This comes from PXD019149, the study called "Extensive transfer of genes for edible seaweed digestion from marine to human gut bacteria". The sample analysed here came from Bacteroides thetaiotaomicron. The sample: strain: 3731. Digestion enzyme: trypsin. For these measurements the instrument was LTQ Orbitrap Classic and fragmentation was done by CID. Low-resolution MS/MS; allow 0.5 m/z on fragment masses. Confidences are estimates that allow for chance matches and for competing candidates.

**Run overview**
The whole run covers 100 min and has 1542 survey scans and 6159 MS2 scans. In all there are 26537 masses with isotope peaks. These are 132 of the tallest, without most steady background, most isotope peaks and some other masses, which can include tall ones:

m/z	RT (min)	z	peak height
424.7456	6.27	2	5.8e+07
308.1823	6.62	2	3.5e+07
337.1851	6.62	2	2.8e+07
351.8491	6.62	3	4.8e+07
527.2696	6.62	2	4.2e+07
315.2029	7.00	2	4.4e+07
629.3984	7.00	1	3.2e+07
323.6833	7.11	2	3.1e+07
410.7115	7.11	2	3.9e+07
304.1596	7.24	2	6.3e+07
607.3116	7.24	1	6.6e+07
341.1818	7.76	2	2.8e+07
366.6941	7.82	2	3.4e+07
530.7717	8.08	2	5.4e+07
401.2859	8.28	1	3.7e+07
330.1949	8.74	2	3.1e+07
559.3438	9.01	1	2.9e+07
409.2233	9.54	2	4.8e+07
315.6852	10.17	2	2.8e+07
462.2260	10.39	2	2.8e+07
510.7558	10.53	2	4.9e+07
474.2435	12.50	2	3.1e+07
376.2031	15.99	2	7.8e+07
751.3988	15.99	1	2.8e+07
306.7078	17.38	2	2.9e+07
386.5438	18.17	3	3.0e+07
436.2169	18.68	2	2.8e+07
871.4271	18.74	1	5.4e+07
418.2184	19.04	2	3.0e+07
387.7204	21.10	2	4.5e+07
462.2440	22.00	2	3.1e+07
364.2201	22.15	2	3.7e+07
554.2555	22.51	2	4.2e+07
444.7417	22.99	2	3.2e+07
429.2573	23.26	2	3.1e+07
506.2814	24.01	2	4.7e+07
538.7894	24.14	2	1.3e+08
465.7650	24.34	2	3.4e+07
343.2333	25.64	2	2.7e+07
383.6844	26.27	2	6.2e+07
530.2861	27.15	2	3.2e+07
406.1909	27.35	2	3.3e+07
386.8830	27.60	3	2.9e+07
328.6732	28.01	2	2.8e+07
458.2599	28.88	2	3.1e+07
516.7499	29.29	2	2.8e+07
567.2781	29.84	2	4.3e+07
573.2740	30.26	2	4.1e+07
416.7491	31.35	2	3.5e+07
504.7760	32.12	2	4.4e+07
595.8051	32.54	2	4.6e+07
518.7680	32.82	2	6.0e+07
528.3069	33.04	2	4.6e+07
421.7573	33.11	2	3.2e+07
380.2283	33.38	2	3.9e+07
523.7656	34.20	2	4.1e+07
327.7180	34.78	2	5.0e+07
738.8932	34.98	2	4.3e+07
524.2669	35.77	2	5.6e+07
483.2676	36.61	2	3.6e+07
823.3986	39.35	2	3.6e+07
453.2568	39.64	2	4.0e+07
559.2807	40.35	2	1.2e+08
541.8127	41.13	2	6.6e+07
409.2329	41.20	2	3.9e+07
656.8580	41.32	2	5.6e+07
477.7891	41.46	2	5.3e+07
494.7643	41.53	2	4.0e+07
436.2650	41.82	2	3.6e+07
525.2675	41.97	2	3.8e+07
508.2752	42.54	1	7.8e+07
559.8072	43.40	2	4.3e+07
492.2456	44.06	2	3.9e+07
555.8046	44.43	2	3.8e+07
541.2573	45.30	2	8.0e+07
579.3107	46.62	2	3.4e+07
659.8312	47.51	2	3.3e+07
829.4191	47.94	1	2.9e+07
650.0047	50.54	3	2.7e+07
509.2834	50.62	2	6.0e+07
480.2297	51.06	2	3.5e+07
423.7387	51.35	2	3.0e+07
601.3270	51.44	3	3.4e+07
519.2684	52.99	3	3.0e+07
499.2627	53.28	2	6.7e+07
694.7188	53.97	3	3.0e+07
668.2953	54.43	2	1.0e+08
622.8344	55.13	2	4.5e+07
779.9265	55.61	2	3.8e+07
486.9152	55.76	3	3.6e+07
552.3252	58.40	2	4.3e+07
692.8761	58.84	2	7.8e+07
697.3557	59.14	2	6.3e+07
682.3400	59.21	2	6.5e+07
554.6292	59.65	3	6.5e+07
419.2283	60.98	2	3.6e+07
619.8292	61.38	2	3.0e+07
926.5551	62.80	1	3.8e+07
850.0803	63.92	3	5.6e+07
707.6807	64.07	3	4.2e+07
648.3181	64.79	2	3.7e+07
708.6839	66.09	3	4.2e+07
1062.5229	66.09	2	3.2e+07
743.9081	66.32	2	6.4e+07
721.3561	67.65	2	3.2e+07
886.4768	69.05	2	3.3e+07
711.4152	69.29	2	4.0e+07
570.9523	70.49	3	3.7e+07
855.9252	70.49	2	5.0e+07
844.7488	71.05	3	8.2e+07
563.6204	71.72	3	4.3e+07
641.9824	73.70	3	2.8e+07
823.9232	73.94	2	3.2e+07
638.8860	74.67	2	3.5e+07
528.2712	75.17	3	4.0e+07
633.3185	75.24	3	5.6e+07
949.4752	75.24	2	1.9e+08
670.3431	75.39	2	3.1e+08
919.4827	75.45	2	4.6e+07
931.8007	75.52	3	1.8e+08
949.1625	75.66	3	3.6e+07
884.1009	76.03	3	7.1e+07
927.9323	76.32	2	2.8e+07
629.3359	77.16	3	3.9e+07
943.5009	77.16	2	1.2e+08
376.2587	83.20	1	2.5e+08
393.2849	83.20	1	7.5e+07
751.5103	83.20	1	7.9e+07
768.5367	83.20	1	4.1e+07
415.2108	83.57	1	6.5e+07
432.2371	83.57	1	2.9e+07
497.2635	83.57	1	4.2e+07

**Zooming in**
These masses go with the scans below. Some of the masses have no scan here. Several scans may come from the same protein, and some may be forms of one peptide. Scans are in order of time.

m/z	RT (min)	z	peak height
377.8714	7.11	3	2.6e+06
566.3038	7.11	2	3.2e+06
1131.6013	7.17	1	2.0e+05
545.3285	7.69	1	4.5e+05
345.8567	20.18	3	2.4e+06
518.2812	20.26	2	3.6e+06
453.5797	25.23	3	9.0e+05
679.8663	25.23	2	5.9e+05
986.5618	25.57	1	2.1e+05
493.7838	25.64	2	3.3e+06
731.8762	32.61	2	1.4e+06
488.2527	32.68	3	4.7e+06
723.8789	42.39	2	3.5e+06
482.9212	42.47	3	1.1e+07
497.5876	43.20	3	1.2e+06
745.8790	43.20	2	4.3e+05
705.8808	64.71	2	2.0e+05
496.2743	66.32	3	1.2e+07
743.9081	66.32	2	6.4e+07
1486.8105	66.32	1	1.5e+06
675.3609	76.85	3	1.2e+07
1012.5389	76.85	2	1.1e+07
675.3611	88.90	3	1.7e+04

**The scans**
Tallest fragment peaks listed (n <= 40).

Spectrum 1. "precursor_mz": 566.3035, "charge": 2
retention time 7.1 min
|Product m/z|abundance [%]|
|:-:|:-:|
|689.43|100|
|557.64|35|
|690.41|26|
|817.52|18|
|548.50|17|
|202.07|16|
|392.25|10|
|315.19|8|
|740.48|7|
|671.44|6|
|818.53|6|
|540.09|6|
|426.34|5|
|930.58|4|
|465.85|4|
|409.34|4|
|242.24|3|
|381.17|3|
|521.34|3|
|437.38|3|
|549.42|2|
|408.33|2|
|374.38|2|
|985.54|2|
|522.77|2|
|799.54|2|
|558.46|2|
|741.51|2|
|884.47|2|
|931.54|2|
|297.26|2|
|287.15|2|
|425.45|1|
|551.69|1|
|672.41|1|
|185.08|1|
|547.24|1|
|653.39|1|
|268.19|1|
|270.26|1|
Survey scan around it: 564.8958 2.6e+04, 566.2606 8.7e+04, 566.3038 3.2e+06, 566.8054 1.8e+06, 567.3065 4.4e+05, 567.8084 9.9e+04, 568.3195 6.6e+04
Labelled peaks: y4 = 392.25; y5 +E = 521.34; y7 +PA = 689.43; y8 +K = 817.52; y8++ = 409.34; y9 +L = 930.58; y9++ = 465.85; y10++ +N = 522.77; b2 +SN = 202.07; b3 +L = 315.19; b7 = 740.48; b9 +GS = 884.47; b10 +T = 985.54; y4-H2O = 374.38; y7-H2O = 671.44; y8-H2O = 799.54; b2-NH3 = 185.08; b4-NH3 = 426.34; precursor-H2O++ = 557.64; y7 iso1 = 690.41; b7 iso1 = 741.51; y8 iso1 = 818.53; y9 iso1 = 931.54
Putative peptide: SNLKPAEGSTK (0.99)
Source protein: Large ribosomal subunit protein uL15 (rplO, Q8A495)

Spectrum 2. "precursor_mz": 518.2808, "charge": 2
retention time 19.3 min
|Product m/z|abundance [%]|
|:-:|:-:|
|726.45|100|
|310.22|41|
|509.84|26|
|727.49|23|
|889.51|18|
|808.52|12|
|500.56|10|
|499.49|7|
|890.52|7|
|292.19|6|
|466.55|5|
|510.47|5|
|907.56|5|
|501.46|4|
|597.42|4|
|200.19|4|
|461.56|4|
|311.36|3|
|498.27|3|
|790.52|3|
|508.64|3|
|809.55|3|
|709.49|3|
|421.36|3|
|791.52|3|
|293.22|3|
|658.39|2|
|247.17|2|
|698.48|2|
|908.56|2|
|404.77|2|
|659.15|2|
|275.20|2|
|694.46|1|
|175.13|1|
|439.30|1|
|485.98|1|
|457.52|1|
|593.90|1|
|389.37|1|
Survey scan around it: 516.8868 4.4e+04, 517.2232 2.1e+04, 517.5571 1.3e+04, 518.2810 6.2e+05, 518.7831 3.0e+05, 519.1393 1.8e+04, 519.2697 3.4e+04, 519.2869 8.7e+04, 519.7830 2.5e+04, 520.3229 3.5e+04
Labelled peaks: y2 +YK = 310.22; y3 +E = 439.30; y6 +NRV = 808.52; b4 = 498.27; b5 +V = 597.42; b6 +E = 726.45; b7 +Y = 889.51; y2-H2O = 292.19; y3-H2O = 421.36; y6-H2O = 790.52; b6-NH3 = 709.49; a2 = 200.19; b6 iso1 = 727.49; y6 iso1 = 809.55; b7 iso1 = 890.52
Putative peptide: NINRVEYK (0.99)
Source protein: Large ribosomal subunit protein uL15 (rplO, Q8A495)

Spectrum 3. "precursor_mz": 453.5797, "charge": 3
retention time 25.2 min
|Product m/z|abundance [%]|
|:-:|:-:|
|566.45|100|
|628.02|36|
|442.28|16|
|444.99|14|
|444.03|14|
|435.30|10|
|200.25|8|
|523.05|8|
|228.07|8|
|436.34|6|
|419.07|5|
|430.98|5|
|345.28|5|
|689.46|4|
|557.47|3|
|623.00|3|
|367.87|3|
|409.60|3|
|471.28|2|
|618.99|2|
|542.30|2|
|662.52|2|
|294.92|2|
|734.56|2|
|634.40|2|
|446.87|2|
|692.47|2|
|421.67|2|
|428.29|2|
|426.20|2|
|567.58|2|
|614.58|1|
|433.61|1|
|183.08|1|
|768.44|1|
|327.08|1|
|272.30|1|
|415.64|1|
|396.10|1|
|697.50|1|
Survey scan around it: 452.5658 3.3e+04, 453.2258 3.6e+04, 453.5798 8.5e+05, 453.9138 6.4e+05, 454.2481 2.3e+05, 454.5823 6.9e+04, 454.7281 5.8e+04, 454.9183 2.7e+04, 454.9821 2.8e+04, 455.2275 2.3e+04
Relative to scan 1, the neutral mass is about 227.12 Da heavier. Shared peaks include that scan's y7 and y10++. Moved by the same mass: scan 1's b3 to 542.30 (b5 here).
Labelled peaks: y7 = 689.46; y7++ = 345.28; y10++ +NLK = 523.05; y11++ +S = 566.45; y12++ +L = 623.00; b2 +NL = 228.07; b5 +SNL = 542.30; y11-H2O++ = 557.47; a2 = 200.25
Putative peptide: NLSNLKPAEGSTK (0.90)
Source protein: Large ribosomal subunit protein uL15 (rplO, Q8A495)

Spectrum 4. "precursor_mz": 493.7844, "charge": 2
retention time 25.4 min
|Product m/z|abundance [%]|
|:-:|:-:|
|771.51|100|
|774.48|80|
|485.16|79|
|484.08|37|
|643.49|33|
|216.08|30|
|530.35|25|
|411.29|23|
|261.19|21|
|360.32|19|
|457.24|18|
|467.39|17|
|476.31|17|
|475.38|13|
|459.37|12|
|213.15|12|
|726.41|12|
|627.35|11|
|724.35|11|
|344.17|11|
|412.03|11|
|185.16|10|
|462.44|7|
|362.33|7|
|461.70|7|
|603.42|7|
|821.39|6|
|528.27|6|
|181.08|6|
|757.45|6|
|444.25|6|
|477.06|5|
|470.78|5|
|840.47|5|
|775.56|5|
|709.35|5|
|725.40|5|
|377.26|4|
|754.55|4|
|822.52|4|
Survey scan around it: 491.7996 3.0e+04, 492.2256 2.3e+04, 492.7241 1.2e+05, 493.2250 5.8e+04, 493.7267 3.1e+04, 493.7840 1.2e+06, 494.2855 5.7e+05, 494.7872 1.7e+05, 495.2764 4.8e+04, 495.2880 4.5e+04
Labelled peaks: y2 +NK = 261.19; y3 +T = 362.33; y4 +L = 475.38; y6 +GA = 603.42; y8 +GN = 774.48; y9++ +L = 444.25; b2 +VL = 213.15; b8 = 726.41; b9 +N = 840.47; y3-H2O = 344.17; y4-H2O = 457.24; y5-H2O = 528.27; y8-NH3 = 757.45; b8-NH3 = 709.35; a2 = 185.16; precursor-H2O++ = 485.16; y8 iso1 = 775.56
Putative peptide: VLGNGALTNK (0.99)
Source protein: Large ribosomal subunit protein uL15 (rplO, Q8A495)

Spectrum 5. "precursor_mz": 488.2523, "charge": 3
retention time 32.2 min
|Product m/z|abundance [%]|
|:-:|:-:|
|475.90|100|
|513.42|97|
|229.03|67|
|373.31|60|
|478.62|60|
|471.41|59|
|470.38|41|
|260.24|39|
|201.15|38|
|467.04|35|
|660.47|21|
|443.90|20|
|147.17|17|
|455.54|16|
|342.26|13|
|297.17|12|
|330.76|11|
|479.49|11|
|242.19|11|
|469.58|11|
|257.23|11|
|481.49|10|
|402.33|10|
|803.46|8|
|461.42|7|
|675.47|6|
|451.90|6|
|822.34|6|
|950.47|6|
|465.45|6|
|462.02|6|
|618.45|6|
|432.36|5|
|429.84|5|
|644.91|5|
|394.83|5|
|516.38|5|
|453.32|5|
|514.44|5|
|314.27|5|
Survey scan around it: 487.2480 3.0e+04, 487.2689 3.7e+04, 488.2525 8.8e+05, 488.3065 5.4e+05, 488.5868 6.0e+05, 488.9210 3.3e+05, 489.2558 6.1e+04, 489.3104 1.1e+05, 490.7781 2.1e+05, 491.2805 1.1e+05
Labelled peaks: y4 = 513.42; y5 +M(ox) = 660.47; y5++ = 330.76; y6++ +Q = 394.83; y8++ +GG = 451.90; y9++ +E = 516.38; b4 = 432.36; b7 +EGG = 675.47; b8 +Q = 803.46; b8++ = 402.33; b9 +M(ox) = 950.47; b9++ = 475.90; b12++ +PLQ = 644.91; b9-H2O++ = 467.04; a3 or y4++ = 257.23; y4 iso1 = 514.44
Putative peptide: KVGFEGGQM(ox)PLQR (0.99)
Source protein: Large ribosomal subunit protein uL15 (rplO, Q8A495)

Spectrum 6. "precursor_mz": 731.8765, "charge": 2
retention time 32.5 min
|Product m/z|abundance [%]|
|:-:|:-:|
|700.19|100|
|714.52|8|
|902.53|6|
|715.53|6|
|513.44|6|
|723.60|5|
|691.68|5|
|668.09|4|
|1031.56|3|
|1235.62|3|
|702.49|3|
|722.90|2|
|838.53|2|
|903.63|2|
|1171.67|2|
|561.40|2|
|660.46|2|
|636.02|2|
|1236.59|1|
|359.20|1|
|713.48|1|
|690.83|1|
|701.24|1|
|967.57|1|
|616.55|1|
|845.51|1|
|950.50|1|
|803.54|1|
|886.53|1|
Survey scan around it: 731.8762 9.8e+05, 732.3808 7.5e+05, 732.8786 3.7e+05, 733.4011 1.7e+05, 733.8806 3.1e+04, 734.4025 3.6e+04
Same neutral mass as scan 5, in a different charge state and at about the same time. The peaks in common include scan 5's b8, b9, y4 and y5.
Labelled peaks: y4 = 513.44; y5 +M(ox) = 660.46; y8 +GGQ = 902.53; y9 +E = 1031.56; y11 +GF = 1235.62; y12++ +V = 668.09; b5 = 561.40; b8 +GGQ = 803.54; b9 +M(ox) = 950.50; precursor-H2O++ = 722.90; y8 iso1 = 903.63; y11 iso1 = 1236.59
Putative peptide: KVGFEGGQM(ox)PLQR (0.99)
Source protein: Large ribosomal subunit protein uL15 (rplO, Q8A495)

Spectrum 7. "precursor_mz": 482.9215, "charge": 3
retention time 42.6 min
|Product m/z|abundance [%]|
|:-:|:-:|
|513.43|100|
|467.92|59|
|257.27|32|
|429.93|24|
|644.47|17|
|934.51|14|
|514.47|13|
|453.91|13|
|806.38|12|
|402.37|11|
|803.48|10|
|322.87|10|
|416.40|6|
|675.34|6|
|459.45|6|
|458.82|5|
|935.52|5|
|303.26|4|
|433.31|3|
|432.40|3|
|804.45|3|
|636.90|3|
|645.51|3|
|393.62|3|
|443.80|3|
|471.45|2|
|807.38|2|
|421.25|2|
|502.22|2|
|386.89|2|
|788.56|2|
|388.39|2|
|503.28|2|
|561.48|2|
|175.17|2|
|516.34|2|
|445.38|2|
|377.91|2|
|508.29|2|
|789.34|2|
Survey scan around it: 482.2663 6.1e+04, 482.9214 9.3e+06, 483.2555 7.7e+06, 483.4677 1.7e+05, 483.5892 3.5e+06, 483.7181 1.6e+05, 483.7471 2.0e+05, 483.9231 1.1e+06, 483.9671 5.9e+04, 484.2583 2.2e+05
Compared with scan 5, this peptide measures about 15.99 Da lighter. The peaks in common include that scan's b4, b7, b8, b8++ and y4. Moved by the same mass, divided by the ion's charge: that scan's b9 to 934.51, b9++ to 467.92, b12++ to 636.90, y5 to 644.47, y5++ to 322.87.
Labelled peaks: y1 +R = 175.17; y2 +Q = 303.26; y3 +L = 416.40; y4 +P = 513.43; y5 +M = 644.47; y5++ = 322.87; y6++ +Q = 386.89; y8++ +GG = 443.80; b4 = 432.40; b5 +E = 561.48; b7 +GG = 675.34; b8 +Q = 803.48; b8++ = 402.37; b9 +M = 934.51; b9++ = 467.92; b12++ +PLQ = 636.90; b9-H2O++ = 458.82; a3 = 257.27; y4 iso1 = 514.47; y5 iso1 = 645.51; b8 iso1 = 804.45; b9 iso1 = 935.52
Putative peptide: KVGFEGGQMPLQR (0.99)
Source protein: Large ribosomal subunit protein uL15 (rplO, Q8A495)

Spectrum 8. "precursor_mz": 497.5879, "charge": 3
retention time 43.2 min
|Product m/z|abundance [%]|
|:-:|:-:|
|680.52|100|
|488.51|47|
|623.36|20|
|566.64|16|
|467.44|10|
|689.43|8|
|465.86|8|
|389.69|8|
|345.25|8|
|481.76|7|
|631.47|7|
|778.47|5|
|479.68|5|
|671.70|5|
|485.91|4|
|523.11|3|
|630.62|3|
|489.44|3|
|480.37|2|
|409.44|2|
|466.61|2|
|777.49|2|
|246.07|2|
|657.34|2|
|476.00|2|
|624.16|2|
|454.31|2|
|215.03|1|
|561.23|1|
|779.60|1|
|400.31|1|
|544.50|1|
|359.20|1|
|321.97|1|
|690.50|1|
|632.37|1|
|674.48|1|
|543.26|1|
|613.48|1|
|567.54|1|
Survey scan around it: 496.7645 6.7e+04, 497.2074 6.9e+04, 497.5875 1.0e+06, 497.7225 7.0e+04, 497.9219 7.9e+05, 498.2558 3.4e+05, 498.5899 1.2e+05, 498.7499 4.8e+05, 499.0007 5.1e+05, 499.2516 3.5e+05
Relative to scan 3, the neutral mass is about 132.02 Da heavier. The peaks in common include that scan's y7, y7++, y11++ and y12++.
Labelled peaks: y7 = 689.43; y7++ = 345.25; y8++ +K = 409.44; y9++ +L = 465.86; y11++ +SN(deam) = 566.64; y12++ +L = 623.36; y13++ +N = 680.52; b9++ = 485.91; y7 iso1 = 690.50
Putative peptide: MNLSN(deam)LKPAEGSTK (0.98)
Source protein: Large ribosomal subunit protein uL15 (rplO, Q8A495)

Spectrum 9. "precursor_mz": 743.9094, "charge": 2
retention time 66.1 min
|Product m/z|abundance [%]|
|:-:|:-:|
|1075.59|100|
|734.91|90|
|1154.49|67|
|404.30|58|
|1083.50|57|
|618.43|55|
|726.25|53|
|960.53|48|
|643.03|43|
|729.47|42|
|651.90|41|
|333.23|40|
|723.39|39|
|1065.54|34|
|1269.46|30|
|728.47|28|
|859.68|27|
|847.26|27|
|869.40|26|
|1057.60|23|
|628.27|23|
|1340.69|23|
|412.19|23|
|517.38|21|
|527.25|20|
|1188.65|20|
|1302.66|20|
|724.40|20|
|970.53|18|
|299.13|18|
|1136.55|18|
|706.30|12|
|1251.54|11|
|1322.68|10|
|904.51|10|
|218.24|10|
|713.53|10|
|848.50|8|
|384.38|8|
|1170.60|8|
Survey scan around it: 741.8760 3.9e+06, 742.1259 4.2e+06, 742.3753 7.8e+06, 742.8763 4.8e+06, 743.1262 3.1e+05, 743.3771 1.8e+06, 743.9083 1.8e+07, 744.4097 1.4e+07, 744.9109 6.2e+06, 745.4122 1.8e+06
Labelled peaks: y2 +AK = 218.24; y3 +D = 333.23; y4 +A = 404.30; y5 +L = 517.38; y6 +T = 618.43; y8 +IQ = 859.68; y9 +T = 960.53; y10 +D = 1075.59; y11 +L = 1188.65; y12 +N = 1302.66; y12++ = 651.90; b3 +AIN = 299.13; b4 +L = 412.19; b5 +D = 527.25; b6 +T = 628.27; b8 +IQ = 869.40; b9 +T = 970.53; b10 +L = 1083.50; b11 +A = 1154.49; b12 +D = 1269.46; b13 +A = 1340.69; y7-H2O = 728.47; y10-H2O = 1057.60; y11-H2O = 1170.60; b7-H2O = 723.39; b10-H2O = 1065.54; b11-H2O = 1136.55; b12-H2O = 1251.54; b13-H2O = 1322.68; a4 = 384.38; precursor-H2O++ = 734.91
Putative peptide: AINLDTIQTLADAK (0.99)
Source protein: Large ribosomal subunit protein uL15 (rplO, Q8A495)

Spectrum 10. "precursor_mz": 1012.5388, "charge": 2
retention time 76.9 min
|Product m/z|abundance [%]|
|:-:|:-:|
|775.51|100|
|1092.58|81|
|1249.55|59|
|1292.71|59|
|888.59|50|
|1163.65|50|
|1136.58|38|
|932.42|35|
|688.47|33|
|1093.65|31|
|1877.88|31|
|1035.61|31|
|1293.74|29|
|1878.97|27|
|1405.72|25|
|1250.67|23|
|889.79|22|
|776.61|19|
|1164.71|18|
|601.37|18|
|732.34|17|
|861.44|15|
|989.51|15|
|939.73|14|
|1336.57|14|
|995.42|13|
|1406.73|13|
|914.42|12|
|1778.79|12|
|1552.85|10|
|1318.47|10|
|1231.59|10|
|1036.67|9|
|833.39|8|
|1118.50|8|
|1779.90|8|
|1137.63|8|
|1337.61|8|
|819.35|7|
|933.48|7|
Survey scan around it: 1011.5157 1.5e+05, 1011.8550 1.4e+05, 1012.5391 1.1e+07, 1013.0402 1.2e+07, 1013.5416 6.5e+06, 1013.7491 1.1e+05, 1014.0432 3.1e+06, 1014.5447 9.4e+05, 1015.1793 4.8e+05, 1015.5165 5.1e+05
Labelled peaks: y5 = 601.37; y6 +S = 688.47; y7 +S = 775.51; y8 +I = 888.59; y9 +F = 1035.61; y10 +G = 1092.58; y11 +A = 1163.65; y12 +E = 1292.71; y14 +FI = 1552.85; b7 = 732.34; b8 +E = 861.44; b9 +A = 932.42; b10 +G = 989.51; b11 +F = 1136.58; b12 +I = 1249.55; b13 +S = 1336.57; b17 = 1778.79; b18 +V = 1877.88; b9-H2O = 914.42; b11-H2O = 1118.50; b12-H2O = 1231.59; b13-H2O = 1318.47; a8 = 833.39; y13 or b14-H2O = 1405.72; y7 iso1 = 776.61; y8 iso1 = 889.79; b9 iso1 = 933.48; y9 iso1 = 1036.67; y10 iso1 = 1093.65; b11 iso1 = 1137.63; y11 iso1 = 1164.71; b12 iso1 = 1250.67; y12 iso1 = 1293.74; b13 iso1 = 1337.61; b17 iso1 = 1779.90; b18 iso1 = 1878.97
Putative peptide: VGISDFIEAGFISSNQLVK (0.99)
Source protein: Large ribosomal subunit protein uL15 (rplO, Q8A495)

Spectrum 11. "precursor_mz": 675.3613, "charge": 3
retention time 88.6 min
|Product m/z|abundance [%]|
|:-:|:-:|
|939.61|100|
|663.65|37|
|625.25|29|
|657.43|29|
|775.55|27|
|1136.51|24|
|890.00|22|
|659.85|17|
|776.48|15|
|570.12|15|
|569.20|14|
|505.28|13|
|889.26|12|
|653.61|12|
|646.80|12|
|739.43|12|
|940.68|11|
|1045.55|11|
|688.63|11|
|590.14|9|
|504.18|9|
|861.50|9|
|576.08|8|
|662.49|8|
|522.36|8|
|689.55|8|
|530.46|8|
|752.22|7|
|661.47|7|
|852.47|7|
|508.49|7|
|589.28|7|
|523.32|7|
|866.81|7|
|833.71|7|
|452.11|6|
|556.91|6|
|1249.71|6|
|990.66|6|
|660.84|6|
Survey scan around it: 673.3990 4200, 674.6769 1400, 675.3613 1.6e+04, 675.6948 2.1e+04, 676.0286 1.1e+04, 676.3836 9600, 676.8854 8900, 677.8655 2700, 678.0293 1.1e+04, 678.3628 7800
Same neutral mass as scan 10, in a different charge state, but 12 min later. The peaks in common include that scan's b8, b11, b12, y6 and y7.
Labelled peaks: y6 = 688.63; y7 +S = 775.55; y12++ = 646.80; b8 = 861.50; b11 +AGF = 1136.51; b11++ = 569.20; b12 +I = 1249.71; b12++ = 625.25; b17++ = 890.00; b18++ +V = 939.61; b13-H2O++ = 659.85; y7 iso1 = 776.48
Putative peptide: VGISDFIEAGFISSNQLVK (0.90)
Source protein: Large ribosomal subunit protein uL15 (rplO, Q8A495)

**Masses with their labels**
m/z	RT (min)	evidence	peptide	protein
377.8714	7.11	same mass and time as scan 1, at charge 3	SNLKPAEGSTK	rplO
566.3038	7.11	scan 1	SNLKPAEGSTK	rplO
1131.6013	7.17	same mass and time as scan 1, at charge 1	SNLKPAEGSTK	rplO
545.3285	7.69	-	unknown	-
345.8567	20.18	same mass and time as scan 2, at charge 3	NINRVEYK	rplO
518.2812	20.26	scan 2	NINRVEYK	rplO
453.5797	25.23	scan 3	NLSNLKPAEGSTK	rplO
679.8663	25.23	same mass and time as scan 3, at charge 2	NLSNLKPAEGSTK	rplO
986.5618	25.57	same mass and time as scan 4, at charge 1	VLGNGALTNK	rplO
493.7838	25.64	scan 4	VLGNGALTNK	rplO
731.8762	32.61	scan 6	KVGFEGGQM(ox)PLQR	rplO
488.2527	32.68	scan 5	KVGFEGGQM(ox)PLQR	rplO
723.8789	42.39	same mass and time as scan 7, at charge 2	KVGFEGGQMPLQR	rplO
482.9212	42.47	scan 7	KVGFEGGQMPLQR	rplO
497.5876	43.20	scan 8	MNLSN(deam)LKPAEGSTK	rplO
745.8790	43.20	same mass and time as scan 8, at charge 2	MNLSN(deam)LKPAEGSTK	rplO
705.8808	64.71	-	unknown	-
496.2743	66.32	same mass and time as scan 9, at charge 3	AINLDTIQTLADAK	rplO
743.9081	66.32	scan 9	AINLDTIQTLADAK	rplO
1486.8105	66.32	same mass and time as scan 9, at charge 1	AINLDTIQTLADAK	rplO
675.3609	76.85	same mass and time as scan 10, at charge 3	VGISDFIEAGFISSNQLVK	rplO
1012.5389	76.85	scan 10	VGISDFIEAGFISSNQLVK	rplO
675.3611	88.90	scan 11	VGISDFIEAGFISSNQLVK	rplO

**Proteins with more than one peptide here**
- Scans 1, 2, 3, 4, 5, 6, 7, 8, 9, 10 and 11: 8 peptides of Large ribosomal subunit protein uL15 (rplO, Q8A495). These scans cover residues 1-14, 47-59, 68-89 and 94-122 of its 148 residues.